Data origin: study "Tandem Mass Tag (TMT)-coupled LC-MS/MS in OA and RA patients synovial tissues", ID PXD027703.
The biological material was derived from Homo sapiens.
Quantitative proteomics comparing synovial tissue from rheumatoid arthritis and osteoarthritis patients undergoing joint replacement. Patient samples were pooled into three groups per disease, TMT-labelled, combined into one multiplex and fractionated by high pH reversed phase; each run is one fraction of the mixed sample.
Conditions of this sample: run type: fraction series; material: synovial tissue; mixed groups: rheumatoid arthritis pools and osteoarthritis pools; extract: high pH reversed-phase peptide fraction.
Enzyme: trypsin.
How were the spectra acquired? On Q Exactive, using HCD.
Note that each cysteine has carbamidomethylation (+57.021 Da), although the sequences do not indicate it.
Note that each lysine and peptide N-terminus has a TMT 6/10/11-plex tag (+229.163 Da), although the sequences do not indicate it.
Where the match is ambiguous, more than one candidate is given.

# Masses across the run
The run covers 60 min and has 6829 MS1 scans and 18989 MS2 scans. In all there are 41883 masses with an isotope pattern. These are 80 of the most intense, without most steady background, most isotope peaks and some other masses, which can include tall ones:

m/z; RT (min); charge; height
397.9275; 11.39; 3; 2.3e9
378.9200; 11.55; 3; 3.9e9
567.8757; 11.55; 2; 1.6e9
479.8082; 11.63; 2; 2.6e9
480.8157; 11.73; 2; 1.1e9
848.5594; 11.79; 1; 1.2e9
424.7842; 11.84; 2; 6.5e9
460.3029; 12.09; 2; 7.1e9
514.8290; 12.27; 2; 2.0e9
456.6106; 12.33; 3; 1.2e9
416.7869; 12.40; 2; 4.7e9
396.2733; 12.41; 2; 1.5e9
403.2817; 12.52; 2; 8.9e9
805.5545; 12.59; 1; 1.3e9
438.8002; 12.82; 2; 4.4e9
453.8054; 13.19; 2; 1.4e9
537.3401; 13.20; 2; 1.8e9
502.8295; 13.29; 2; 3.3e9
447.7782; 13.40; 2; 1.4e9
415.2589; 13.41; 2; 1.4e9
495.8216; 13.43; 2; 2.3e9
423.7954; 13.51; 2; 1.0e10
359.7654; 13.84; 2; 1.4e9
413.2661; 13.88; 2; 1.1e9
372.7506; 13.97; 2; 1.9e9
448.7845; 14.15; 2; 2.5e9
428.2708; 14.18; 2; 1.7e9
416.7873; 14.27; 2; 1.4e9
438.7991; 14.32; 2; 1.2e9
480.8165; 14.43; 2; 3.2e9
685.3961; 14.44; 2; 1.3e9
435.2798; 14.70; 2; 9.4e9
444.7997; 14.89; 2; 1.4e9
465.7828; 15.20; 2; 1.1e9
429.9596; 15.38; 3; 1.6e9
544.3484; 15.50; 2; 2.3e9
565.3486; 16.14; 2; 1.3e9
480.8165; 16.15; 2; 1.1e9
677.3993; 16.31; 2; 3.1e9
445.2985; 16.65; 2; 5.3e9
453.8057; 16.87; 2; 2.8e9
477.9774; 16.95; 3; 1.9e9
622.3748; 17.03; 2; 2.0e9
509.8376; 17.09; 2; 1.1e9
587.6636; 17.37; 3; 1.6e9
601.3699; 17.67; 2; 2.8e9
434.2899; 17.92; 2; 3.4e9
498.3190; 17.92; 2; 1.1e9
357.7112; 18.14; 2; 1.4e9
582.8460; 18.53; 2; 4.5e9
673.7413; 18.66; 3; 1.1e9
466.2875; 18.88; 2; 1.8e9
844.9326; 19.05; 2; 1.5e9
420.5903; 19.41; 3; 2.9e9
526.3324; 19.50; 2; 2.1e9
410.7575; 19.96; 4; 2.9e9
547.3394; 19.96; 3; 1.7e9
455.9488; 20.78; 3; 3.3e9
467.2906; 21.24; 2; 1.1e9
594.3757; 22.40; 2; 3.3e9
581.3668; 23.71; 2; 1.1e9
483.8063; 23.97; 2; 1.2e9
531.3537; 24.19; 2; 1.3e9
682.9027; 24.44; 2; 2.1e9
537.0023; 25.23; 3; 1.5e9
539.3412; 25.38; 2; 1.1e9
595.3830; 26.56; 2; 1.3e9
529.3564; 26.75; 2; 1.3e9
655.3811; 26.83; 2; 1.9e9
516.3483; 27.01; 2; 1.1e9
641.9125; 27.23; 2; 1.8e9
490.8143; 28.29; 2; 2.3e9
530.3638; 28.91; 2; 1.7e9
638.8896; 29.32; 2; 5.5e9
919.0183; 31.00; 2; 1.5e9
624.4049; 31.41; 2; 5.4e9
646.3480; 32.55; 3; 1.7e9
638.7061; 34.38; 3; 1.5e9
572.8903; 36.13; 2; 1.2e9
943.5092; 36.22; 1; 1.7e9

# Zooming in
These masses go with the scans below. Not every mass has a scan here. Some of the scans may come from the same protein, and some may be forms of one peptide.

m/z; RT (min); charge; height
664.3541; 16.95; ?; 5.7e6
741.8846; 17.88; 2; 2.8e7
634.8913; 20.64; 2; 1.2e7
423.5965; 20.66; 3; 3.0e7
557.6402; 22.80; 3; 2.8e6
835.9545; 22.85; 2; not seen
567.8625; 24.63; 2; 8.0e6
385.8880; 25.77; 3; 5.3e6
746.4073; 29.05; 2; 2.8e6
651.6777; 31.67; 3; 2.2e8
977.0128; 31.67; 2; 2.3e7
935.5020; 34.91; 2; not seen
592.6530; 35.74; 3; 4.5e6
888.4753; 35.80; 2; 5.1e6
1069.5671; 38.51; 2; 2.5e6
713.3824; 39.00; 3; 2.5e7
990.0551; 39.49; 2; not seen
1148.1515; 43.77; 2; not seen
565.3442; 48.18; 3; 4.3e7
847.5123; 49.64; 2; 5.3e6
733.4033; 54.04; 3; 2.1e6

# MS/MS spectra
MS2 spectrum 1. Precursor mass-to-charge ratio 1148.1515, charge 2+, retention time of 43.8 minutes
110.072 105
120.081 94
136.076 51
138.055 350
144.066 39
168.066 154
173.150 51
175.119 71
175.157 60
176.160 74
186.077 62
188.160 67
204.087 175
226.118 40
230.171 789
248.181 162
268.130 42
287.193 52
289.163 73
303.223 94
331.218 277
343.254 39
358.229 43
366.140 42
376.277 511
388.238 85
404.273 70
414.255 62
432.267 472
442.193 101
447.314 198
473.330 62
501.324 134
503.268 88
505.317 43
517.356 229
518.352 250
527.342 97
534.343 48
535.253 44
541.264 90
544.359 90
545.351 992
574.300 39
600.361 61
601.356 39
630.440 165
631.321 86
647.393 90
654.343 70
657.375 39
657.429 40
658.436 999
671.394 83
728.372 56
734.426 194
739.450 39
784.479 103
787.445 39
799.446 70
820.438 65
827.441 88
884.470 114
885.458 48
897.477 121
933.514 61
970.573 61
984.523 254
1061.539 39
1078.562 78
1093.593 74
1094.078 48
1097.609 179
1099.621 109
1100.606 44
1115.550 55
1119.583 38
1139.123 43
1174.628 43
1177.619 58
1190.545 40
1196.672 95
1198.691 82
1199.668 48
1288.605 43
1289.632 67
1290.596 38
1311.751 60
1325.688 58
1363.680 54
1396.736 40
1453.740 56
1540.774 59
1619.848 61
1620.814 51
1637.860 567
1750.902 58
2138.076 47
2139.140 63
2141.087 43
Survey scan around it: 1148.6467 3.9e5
Fragment ions: 376.277 y(1) +K, 447.314 y(2) +A, 518.352 y(3) +A, 647.393 y(4) +E, 734.426 y(5) +S, 984.523 y(7) +SY, 1097.609 y(8) +L, 1196.672 y(9) +V, 1637.860 y(14), 331.218 b(1) +T, 432.267 b(2) +T, 545.351 b(3) +L, 658.436 b(4) +L, 970.573 b(8), 1099.621 b(9) +E, 1198.691 b(10) +V, 501.324 y(3)-NH3, 1619.848 y(14)-H2O, 414.255 b(2)-H2O, 527.342 b(3)-H2O, 303.223 a(1), 404.273 a(2), 517.356 a(3), 630.440 a(4), 442.193 internal-PSGAE, 541.264 internal-PSGAEV, 136.076 imm(Y), 230.171 intact tag
Suggested sequence: TTLLPSGAEVLSYSEAAK [secure]

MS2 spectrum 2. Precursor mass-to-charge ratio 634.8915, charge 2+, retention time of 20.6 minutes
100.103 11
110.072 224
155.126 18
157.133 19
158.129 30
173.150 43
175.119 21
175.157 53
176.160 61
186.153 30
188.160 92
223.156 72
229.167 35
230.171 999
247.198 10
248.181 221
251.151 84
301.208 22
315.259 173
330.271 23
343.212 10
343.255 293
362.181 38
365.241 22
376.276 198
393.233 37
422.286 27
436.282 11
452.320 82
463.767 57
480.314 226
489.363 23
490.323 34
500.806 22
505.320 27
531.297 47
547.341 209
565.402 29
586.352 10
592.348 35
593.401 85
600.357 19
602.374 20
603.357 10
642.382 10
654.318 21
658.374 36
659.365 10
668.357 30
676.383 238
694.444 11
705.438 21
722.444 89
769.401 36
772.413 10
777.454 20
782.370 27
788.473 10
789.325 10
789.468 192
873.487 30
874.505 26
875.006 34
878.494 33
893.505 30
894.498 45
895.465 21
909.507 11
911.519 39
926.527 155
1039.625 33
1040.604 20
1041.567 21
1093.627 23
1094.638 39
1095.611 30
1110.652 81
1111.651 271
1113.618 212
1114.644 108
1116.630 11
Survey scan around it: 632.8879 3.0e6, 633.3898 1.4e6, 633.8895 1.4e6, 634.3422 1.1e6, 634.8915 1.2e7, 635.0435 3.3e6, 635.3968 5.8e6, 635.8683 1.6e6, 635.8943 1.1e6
Fragment ions: 376.276 y(1) +K, 490.323 y(2) +N, 547.341 y(3) +G, 676.383 y(4) +E, 789.468 y(5) +L, 926.527 y(6) +H, 463.767 y(6)²⁺, 343.255 b(1) +L, 480.314 b(2) +H, 593.401 b(3) +L, 722.444 b(4) +E, 893.505 b(6) +GN, 658.374 y(4)-H2O, 909.507 y(6)-NH3, 315.259 a(1), 452.320 a(2), 565.402 a(3), 694.444 a(4), 223.156 internal-HL-CO, 251.151 internal-HL, 110.072 imm(H), 230.171 intact tag
Suggested sequence: LHLEGNK [secure]

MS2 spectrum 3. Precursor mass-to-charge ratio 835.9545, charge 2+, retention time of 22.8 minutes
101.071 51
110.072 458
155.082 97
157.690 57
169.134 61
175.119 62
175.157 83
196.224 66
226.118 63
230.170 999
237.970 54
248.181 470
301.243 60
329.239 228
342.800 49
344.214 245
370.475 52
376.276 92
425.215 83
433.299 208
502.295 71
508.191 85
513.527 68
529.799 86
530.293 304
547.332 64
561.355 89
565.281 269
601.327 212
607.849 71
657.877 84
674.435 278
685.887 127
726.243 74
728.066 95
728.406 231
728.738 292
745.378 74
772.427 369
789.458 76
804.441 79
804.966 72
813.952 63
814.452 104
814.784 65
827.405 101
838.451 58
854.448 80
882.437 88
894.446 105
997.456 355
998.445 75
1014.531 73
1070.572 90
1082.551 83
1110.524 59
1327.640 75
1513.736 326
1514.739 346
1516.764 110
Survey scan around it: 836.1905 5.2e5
Fragment ions: 376.276 y(1) +K, 433.299 y(2) +G, 561.355 y(3) +Q, 674.435 y(4) +L, 789.458 y(5) +D, 1070.572 y(8) +SGH, 344.214 b(1) +N, 530.293 b(2) +W, 601.327 b(3) +A, 745.378 b(5) +SG, 882.437 b(6) +H, 997.456 b(7) +D, 772.427 y(5)-NH3, 502.295 a(2), 854.448 a(6), 101.071 imm(Q), 110.072 imm(H), 230.170 intact tag
Suggested sequence: NWASGHDLQGK [secure]

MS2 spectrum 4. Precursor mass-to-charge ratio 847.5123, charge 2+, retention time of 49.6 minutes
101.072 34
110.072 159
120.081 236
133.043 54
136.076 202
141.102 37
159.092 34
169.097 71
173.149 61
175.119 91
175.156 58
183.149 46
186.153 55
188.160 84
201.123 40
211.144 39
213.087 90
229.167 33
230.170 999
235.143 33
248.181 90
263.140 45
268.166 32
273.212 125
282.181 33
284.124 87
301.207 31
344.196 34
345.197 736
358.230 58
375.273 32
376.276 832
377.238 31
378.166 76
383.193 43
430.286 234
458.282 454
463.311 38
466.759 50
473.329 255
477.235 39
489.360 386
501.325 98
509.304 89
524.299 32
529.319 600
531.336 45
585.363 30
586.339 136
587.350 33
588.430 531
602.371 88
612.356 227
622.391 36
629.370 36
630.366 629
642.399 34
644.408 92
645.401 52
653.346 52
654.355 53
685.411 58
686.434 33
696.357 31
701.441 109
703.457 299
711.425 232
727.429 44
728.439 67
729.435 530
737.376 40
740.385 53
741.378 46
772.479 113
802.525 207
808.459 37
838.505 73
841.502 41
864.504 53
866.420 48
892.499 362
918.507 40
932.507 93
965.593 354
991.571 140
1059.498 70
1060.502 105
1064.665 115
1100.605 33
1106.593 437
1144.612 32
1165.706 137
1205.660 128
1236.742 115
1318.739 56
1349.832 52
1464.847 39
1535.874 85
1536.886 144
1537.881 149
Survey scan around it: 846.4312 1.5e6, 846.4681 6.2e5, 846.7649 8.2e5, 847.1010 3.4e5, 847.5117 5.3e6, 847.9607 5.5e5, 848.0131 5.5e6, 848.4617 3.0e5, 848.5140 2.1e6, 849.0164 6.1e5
Fragment ions: 376.276 y(1) +K, 489.360 y(2) +L, 588.430 y(3) +V, 703.457 y(4) +D, 802.525 y(5) +V, 965.593 y(6) +Y, 1064.665 y(7) +V, 1165.706 y(8) +T, 1236.742 y(9) +A, 1349.832 y(10) +L, 345.197 b(1) +D, 458.282 b(2) +L, 529.319 b(3) +A, 630.366 b(4) +T, 729.435 b(5) +V, 892.499 b(6) +Y, 991.571 b(7) +V, 1106.593 b(8) +D, 1205.660 b(9) +V, 1318.739 b(10) +L, 686.434 y(4)-NH3, 612.356 b(4)-H2O, 711.425 b(5)-H2O, 430.286 a(2), 501.325 a(3), 602.371 a(4), 701.441 a(5), 864.504 a(6), 838.505 p-H2O²⁺, 201.123 internal-TV, 235.143 internal-VY-CO, 263.140 internal-VY, 378.166 internal-YVD, 477.235 internal-VYVD, 136.076 imm(Y), 230.170 intact tag
Suggested sequence: DLATVYVDVLK [secure]

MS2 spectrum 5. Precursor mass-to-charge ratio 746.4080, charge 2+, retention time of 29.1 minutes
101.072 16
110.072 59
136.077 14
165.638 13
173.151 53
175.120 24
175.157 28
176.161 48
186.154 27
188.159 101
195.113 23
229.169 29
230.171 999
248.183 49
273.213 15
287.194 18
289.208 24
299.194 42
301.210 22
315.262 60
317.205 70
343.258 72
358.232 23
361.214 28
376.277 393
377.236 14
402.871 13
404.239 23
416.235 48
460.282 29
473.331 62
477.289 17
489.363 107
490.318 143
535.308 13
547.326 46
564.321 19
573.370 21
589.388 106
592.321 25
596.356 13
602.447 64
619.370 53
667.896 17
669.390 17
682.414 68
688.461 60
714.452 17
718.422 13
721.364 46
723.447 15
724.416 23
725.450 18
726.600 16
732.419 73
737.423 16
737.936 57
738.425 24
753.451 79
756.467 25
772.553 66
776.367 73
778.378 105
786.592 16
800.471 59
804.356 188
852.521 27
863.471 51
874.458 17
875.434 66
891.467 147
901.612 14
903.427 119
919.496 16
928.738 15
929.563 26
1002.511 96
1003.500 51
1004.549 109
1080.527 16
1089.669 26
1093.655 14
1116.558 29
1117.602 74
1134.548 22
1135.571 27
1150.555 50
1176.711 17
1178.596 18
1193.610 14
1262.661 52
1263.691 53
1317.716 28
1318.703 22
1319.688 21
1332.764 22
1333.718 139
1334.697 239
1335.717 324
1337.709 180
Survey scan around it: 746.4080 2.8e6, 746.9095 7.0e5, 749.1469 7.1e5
Fragment ions: no ion series assigned
Suggested sequence: unknown

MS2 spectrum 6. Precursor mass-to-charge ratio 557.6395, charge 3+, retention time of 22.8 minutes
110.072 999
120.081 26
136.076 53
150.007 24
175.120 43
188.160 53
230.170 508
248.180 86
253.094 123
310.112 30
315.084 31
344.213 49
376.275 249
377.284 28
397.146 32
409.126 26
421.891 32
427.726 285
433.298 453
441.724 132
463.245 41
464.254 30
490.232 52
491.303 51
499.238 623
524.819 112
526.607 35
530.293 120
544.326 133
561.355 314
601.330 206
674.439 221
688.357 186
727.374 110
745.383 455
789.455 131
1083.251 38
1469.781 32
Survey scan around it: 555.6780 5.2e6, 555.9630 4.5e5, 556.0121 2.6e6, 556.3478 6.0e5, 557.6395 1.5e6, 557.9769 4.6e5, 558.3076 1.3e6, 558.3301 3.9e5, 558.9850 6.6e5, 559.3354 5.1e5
Same neutral mass as scan 3, at another charge and at about the same time. The peaks in common include scan 3's b(1), b(2), b(3), b(5), y(1), y(2), y(3) and y(4).
Fragment ions: 376.275 y(1) +K, 433.298 y(2) +G, 561.355 y(3) +Q, 674.439 y(4) +L, 344.213 b(1) +N, 530.293 b(2) +W, 601.330 b(3) +A, 688.357 b(4) +S, 745.383 b(5) +G, 441.724 b(6)²⁺ +H, 499.238 b(7)²⁺ +D, 544.326 y(3)-NH3, 727.374 b(5)-H2O, 490.232 b(7)-H2O²⁺, 253.094 internal-HD, 310.112 internal-GHD, 397.146 internal-SGHD, 110.072 imm(H), 230.170 intact tag
Suggested sequence: NWASGHDLQGK [secure]

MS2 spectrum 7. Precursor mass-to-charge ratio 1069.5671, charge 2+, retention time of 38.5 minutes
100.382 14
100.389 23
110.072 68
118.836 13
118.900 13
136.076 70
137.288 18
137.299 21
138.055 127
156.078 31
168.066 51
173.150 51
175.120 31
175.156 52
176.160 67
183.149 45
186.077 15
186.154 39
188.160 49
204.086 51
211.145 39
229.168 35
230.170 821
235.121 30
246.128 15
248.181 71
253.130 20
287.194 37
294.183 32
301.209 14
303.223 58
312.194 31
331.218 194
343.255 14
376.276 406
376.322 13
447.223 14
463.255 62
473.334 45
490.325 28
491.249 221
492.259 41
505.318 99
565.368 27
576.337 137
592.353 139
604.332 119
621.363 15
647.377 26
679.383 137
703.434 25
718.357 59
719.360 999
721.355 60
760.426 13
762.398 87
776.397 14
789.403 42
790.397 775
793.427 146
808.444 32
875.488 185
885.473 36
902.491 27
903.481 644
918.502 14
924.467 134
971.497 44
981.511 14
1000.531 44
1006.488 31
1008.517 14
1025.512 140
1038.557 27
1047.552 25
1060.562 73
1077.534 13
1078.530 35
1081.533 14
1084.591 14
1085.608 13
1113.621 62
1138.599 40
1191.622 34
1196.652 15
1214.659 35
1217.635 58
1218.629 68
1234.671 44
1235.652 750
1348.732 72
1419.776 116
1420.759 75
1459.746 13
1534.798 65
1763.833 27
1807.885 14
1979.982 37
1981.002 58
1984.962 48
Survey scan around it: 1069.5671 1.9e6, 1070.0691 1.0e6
Fragment ions: 376.276 y(1) +K, 505.318 y(2) +E, 592.353 y(3) +S, 679.383 y(4) +S, 793.427 y(5) +N, 924.467 y(6) +M, 1025.512 y(7) +T, 1138.599 y(8) +L, 1235.652 y(9) +P, 1348.732 y(10) +L, 1419.776 y(11) +A, 1534.798 y(12) +D, 331.218 b(1) +T, 491.249 b(2) +C, 604.332 b(3) +I, 719.360 b(4) +D, 790.397 b(5) +A, 903.481 b(6) +L, 1000.531 b(7) +P, 1113.621 b(8) +L, 1214.659 b(9) +T, 1459.746 b(11) +MN, 776.397 y(5)-NH3, 1217.635 y(9)-H2O, 1218.629 y(9)-NH3, 885.473 b(6)-H2O, 1196.652 b(9)-H2O, 303.223 a(1), 463.255 a(2), 576.337 a(3), 762.398 a(5), 875.488 a(6), 1060.562 p-H2O²⁺, 183.149 internal-LP-CO, 211.145 internal-LP, 294.183 internal-PLT-H2O, 312.194 internal-PLT, 230.170 intact tag
Suggested sequence: TCIDALPLTMNSSEK [secure]

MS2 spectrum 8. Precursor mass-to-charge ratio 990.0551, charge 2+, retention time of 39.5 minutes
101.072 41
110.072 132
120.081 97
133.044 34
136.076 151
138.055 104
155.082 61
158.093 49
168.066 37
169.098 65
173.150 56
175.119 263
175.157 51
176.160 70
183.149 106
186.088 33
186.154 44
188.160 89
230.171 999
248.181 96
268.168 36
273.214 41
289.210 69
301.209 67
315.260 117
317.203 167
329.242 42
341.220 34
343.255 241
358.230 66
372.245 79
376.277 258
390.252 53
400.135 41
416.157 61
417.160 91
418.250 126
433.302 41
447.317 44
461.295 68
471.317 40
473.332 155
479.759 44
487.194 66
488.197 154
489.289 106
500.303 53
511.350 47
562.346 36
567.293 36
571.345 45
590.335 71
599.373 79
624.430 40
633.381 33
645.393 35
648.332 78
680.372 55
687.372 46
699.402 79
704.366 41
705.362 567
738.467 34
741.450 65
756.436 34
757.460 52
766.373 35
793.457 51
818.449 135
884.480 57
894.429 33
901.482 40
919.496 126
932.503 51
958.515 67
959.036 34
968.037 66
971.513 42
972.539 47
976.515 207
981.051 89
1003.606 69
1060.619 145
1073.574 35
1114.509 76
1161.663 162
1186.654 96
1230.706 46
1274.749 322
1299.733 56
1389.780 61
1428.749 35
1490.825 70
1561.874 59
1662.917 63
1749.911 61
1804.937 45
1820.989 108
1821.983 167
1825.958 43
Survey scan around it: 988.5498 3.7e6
Fragment ions: 175.119 y(1) +R, 567.293 y(4) +QTY, 680.372 y(5) +L, 793.457 y(6) +I, 1003.606 y(8) +PI, 1060.619 y(9) +G, 1161.663 y(10) +T, 1274.749 y(11) +I, 1389.780 y(12) +D, 1490.825 y(13) +T, 1561.874 y(14) +A, 1662.917 y(15) +T, 317.203 b(1) +S, 418.250 b(2) +T, 489.289 b(3) +A, 590.335 b(4) +T, 705.362 b(5) +D, 818.449 b(6) +I, 919.496 b(7) +T, 976.515 b(8) +G, 1073.574 b(9) +P, 1186.654 b(10) +I, 1299.733 b(11) +I, 158.093 y(1)-NH3, 901.482 b(7)-H2O, 958.515 b(8)-H2O, 289.210 a(1), 390.252 a(2), 461.295 a(3), 981.051 p-H2O²⁺, 268.168 internal-GPI, 101.072 imm(Q), 136.076 imm(Y), 230.171 intact tag
Suggested sequence: STATDITGPIILQTYR [secure]

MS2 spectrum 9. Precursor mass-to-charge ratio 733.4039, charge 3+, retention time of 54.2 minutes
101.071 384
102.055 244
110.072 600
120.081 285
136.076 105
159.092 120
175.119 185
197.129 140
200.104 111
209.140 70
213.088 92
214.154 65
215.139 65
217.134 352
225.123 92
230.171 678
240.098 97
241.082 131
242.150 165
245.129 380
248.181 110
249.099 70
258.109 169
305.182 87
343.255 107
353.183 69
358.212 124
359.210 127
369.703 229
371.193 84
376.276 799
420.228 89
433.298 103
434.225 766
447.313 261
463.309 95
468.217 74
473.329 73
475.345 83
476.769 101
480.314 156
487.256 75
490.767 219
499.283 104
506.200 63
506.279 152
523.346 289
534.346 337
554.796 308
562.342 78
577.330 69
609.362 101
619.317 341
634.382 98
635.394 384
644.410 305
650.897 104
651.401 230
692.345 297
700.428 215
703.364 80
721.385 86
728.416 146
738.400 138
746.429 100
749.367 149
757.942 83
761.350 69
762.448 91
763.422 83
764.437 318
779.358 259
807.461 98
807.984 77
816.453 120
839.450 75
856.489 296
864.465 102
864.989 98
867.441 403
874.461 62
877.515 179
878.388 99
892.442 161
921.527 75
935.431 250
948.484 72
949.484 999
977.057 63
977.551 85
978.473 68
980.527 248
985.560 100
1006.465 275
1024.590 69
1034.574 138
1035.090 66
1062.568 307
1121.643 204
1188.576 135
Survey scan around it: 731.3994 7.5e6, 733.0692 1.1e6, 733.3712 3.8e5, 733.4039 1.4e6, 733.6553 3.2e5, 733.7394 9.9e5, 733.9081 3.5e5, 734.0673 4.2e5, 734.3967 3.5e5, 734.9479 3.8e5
Fragment ions: no ion series assigned
Suggested sequence: not identified

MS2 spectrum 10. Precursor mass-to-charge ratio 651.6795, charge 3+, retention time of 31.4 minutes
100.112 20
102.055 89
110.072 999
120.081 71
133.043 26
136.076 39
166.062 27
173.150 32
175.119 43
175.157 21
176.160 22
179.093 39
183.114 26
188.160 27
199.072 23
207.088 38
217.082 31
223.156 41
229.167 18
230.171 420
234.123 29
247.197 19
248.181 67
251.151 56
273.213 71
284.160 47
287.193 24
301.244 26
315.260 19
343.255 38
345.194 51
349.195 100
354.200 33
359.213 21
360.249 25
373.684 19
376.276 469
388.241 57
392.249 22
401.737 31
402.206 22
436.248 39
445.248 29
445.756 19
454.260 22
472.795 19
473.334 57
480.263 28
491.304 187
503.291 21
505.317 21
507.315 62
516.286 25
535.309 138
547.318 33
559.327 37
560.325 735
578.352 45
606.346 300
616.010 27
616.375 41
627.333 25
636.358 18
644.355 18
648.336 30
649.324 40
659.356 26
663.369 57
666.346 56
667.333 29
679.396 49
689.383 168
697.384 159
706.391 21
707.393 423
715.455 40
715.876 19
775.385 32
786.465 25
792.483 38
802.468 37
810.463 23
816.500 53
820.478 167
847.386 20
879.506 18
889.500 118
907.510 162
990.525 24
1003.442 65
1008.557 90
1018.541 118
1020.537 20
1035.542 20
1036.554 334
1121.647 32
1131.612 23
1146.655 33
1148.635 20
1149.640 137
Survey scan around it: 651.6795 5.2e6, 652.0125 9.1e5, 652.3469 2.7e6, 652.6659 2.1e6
Fragment ions: 175.119 y(1) +R, 287.193 b(1) +G, 535.309 b(3) +FT, 636.358 b(4) +T, 707.393 b(5) +A, 820.478 b(6) +I, 1003.442 y(8)-NH3, 689.383 b(5)-H2O, 802.468 b(6)-H2O, 507.315 a(3), 679.396 a(5), 792.483 a(6), 120.081 imm(F), 230.171 intact tag
Suggested sequence: GFTTAILTNTWLDDR [probable]

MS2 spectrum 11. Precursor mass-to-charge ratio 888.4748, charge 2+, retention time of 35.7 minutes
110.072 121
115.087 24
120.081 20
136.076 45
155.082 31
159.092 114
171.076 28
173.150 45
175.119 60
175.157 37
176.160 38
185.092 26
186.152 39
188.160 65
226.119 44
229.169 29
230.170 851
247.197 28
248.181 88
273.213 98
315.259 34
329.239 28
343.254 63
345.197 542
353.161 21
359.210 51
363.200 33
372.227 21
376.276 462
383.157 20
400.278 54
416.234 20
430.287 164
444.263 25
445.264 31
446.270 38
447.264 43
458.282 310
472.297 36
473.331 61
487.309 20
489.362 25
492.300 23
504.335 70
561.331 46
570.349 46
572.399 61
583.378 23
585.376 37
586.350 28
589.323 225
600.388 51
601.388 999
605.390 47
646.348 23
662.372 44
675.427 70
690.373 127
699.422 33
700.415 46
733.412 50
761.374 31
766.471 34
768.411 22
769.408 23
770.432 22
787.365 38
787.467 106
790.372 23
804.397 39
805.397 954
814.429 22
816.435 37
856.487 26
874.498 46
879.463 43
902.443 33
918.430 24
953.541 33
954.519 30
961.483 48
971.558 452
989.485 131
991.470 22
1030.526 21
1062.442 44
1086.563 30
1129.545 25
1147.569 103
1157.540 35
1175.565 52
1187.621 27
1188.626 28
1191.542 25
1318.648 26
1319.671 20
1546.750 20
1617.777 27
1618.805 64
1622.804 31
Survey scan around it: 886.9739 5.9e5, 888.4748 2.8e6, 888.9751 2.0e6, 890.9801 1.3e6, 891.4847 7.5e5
Fragment ions: 376.276 y(1) +K, 504.335 y(2) +Q, 601.388 y(3) +P, 787.467 y(4) +W, 874.498 y(5) +S, 971.558 y(6) +P, 1187.621 y(8) +TD, 345.197 b(1) +D, 458.282 b(2) +I, 589.323 b(3) +M, 690.373 b(4) +T, 805.397 b(5) +D, 902.443 b(6) +P, 989.485 b(7) +S, 1175.565 b(8) +W, 487.309 y(2)-NH3, 583.378 y(3)-H2O, 770.432 y(4)-NH3, 856.487 y(5)-H2O, 953.541 y(6)-H2O, 954.519 y(6)-NH3, 1157.540 b(8)-H2O, 430.287 a(2), 561.331 a(3), 662.372 a(4), 961.483 a(7), 1147.569 a(8), 879.463 p-H2O²⁺, 185.092 internal-PS, 226.119 internal-PQ, 159.092 imm(W), 230.170 intact tag, 1188.626 y(8) 13C
Suggested sequence: DIMTDPSWPQK [secure]

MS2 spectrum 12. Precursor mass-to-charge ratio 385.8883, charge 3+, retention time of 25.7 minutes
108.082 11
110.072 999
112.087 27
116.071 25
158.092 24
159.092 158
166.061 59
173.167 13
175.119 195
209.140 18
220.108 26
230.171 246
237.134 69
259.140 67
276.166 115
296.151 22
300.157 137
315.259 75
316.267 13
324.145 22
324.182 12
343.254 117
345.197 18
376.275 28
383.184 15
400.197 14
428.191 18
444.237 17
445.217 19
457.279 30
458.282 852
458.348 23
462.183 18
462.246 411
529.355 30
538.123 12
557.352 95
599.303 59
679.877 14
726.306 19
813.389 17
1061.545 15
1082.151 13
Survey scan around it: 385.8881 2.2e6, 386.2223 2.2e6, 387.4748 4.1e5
Fragment ions: 175.119 y(1) +R, 276.166 y(2) +T, 462.246 y(3) +W, 599.303 y(4) +H, 300.157 y(4)²⁺, 343.254 b(1) +I, 458.282 b(2) +D, 557.352 b(3) +V, 158.092 y(1)-NH3, 259.140 y(2)-NH3, 444.237 y(3)-H2O, 445.217 y(3)-NH3, 315.259 a(1), 529.355 a(3), 209.140 internal-VH-CO, 237.134 internal-VH, 296.151 internal-HW-CO, 324.145 internal-HW, 110.072 imm(H), 112.087 imm(R-NH3), 159.092 imm(W), 230.171 intact tag
Suggested sequence: IDVHWTR [secure]

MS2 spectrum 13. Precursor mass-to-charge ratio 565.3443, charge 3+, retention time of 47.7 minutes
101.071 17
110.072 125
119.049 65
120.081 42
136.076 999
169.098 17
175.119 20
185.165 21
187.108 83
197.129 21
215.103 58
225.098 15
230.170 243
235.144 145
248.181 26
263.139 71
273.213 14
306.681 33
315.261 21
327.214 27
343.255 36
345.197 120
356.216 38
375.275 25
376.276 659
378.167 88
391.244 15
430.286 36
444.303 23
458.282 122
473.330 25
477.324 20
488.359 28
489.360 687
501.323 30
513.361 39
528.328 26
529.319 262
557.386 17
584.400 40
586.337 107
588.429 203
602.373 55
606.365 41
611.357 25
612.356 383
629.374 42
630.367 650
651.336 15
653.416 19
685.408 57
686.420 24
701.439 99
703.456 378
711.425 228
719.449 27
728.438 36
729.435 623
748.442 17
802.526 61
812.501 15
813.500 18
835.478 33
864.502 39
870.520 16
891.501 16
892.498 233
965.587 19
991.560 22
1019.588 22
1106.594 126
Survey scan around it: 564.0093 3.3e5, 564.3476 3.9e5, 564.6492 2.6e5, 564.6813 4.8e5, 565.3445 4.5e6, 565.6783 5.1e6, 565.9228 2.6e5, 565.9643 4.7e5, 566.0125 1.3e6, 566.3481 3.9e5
The same neutral mass as scan 4, at another charge, but 2 min earlier. The peaks in common include that scan's b(7), b(8), y(1), y(2), y(3), y(4), y(5) and y(6).
Fragment ions: 376.276 y(1) +K, 489.360 y(2) +L, 588.429 y(3) +V, 703.456 y(4) +D, 802.526 y(5) +V, 965.587 y(6) +Y, 345.197 b(1) +D, 458.282 b(2) +L, 529.319 b(3) +A, 630.367 b(4) +T, 729.435 b(5) +V, 892.498 b(6) +Y, 991.560 b(7) +V, 1106.594 b(8) +D, 612.356 b(4)-H2O, 711.425 b(5)-H2O, 430.286 a(2), 501.323 a(3), 602.373 a(4), 701.439 a(5), 864.502 a(6), 187.108 internal-VD-CO, 215.103 internal-VD, 235.144 internal-VY-CO, 263.139 internal-VY, 378.167 internal-YVD, 136.076 imm(Y), 230.170 intact tag
Suggested sequence: DLATVYVDVLK [secure]

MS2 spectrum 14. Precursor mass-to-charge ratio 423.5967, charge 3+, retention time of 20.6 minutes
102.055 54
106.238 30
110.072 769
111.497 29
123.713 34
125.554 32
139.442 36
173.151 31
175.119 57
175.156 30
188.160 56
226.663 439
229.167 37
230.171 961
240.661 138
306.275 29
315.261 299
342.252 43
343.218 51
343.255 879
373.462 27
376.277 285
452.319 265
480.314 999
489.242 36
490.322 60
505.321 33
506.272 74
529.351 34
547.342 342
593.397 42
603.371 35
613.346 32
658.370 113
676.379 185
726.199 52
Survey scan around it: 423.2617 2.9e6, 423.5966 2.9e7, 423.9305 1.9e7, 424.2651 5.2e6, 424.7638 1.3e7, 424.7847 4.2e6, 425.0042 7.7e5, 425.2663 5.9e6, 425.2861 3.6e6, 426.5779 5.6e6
The same neutral mass as scan 2, in a different charge state and at about the same time. The peaks in common include scan 2's b(1), b(2), b(3), y(1), y(2), y(3) and y(4).
Fragment ions: 376.277 y(1) +K, 490.322 y(2) +N, 547.342 y(3) +G, 676.379 y(4) +E, 343.255 b(1) +L, 480.314 b(2) +H, 240.661 b(2)²⁺, 593.397 b(3) +L, 658.370 y(4)-H2O, 315.261 a(1), 452.319 a(2), 102.055 imm(E), 110.072 imm(H), 230.171 intact tag
Suggested sequence: LHLEGNK [secure]

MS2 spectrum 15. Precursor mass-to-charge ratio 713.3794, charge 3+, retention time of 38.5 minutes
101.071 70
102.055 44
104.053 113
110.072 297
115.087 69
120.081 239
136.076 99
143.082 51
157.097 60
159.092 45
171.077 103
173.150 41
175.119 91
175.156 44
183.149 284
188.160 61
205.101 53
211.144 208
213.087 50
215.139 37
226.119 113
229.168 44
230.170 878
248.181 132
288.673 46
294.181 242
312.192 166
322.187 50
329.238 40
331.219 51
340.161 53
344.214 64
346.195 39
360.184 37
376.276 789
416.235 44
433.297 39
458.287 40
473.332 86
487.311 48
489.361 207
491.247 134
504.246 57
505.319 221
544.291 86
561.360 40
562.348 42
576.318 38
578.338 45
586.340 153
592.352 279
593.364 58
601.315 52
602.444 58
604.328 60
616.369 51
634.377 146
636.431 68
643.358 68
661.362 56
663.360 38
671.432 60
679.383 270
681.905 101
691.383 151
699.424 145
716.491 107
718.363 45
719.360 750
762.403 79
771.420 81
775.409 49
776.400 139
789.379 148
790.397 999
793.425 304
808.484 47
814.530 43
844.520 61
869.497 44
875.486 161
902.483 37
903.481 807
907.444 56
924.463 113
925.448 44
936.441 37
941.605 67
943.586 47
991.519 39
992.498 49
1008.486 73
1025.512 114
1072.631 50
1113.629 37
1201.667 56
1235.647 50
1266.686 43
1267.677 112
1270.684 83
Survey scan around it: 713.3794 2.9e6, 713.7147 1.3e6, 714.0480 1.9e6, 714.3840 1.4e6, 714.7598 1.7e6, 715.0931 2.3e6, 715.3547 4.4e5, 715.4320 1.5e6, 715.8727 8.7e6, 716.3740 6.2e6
Same neutral mass as scan 7, at another charge and at about the same time. Recurring here: scan 7's y(1), y(2), y(3), y(4), y(5), y(6), y(7) and y(9).
Fragment ions: 376.276 y(1) +K, 505.319 y(2) +E, 592.352 y(3) +S, 679.383 y(4) +S, 793.425 y(5) +N, 924.463 y(6) +M, 1025.512 y(7) +T, 1235.647 y(9) +PL, 331.219 b(1) +T, 491.247 b(2) +C, 604.328 b(3) +I, 719.360 b(4) +D, 790.397 b(5) +A, 903.481 b(6) +L, 1113.629 b(8) +PL, 487.311 y(2)-H2O, 775.409 y(5)-H2O, 776.400 y(5)-NH3, 907.444 y(6)-NH3, 1008.486 y(7)-NH3, 762.403 a(5), 875.486 a(6), 183.149 internal-LP-CO, 211.144 internal-LP, 215.139 internal-LT, 294.181 internal-PLT-H2O, 312.192 internal-PLT, 102.055 imm(E), 104.053 imm(M), 230.170 intact tag
Suggested sequence: TCIDALPLTMNSSEK [secure]

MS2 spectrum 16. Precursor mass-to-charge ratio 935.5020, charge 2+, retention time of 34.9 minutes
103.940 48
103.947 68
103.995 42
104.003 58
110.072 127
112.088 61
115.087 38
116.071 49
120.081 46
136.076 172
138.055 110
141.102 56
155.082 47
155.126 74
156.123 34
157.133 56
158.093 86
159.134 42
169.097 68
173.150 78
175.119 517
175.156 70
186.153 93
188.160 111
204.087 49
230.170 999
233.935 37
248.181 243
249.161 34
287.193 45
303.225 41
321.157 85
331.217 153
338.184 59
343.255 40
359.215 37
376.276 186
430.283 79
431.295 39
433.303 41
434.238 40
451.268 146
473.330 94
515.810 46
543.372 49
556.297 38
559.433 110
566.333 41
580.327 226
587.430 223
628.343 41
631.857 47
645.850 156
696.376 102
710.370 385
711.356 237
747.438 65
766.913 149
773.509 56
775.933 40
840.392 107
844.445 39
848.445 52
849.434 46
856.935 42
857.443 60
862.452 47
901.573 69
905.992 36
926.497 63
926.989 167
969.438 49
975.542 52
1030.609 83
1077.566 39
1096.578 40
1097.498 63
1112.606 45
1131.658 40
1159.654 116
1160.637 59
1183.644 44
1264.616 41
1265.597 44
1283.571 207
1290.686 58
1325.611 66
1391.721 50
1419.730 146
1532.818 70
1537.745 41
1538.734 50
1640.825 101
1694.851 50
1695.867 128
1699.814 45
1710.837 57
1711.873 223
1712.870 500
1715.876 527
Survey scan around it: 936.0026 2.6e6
Fragment ions: 175.119 y(1) +R, 338.184 y(2) +Y, 451.268 y(3) +L, 711.356 y(5) +ME, 840.392 y(6) +E, 969.438 y(7) +E, 1097.498 y(8) +Q, 1283.571 y(9) +W, 587.430 b(1) +K, 773.509 b(2) +W, 901.573 b(3) +Q, 1030.609 b(4) +E, 1159.654 b(5) +E, 580.327 b(5)²⁺, 1290.686 b(6) +M, 645.850 b(6)²⁺, 1419.730 b(7) +E, 710.370 b(7)²⁺, 1532.818 b(8) +L, 766.913 b(8)²⁺, 1695.867 b(9) +Y, 848.445 b(9)²⁺, 158.093 y(1)-NH3, 321.157 y(2)-NH3, 434.238 y(3)-NH3, 559.433 a(1), 1131.658 a(5), 926.497 p-H2O²⁺, 926.989 p-NH3²⁺, 112.088 imm(R-NH3), 136.076 imm(Y), 230.170 intact tag
Suggested sequence: KWQEEMELYR [secure]

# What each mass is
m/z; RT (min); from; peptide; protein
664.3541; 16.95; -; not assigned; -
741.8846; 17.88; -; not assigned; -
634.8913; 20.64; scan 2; LHLEGNK; LRG1
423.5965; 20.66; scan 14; LHLEGNK; LRG1
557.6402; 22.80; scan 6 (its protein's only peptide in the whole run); NWASGHDLQGK; NDUFA7 (rests on one peptide)
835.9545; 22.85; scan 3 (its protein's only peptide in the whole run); NWASGHDLQGK; NDUFA7 (rests on one peptide)
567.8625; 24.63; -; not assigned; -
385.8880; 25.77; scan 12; IDVHWTR; AZGP1
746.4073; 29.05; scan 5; not assigned; -
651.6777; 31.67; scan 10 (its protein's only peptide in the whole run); GFTTAILTNTWLDDR; EPHX2 (rests on one peptide)
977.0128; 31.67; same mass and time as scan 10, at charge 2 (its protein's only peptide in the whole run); GFTTAILTNTWLDDR; EPHX2 (rests on one peptide)
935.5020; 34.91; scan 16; KWQEEMELYR; APOA1
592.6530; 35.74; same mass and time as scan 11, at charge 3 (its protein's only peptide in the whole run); DIMTDPSWPQK; COL15A1 (rests on one peptide)
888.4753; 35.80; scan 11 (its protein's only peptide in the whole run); DIMTDPSWPQK; COL15A1 (rests on one peptide)
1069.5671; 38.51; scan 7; TCIDALPLTMNSSEK; STEAP4
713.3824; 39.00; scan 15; TCIDALPLTMNSSEK; STEAP4
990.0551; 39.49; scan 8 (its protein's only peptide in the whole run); STATDITGPIILQTYR; NCF1B (or a close relative) (rests on one peptide)
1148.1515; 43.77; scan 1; TTLLPSGAEVLSYSEAAK; STEAP4
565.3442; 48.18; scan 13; DLATVYVDVLK; APOA1
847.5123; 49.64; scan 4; DLATVYVDVLK; APOA1
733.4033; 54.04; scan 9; not assigned; -

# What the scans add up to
- Scans 1, 7 and 15: 2 peptides of Metalloreductase STEAP4 (STEAP4, Q687X5). These scans cover residues 4-18 and 55-72 of its 459 residues.
- Scans 4, 13 and 16: 2 peptides of Apolipoprotein A-I (APOA1, P02647). These scans cover residues 37-47 and 131-140 of its 267 residues.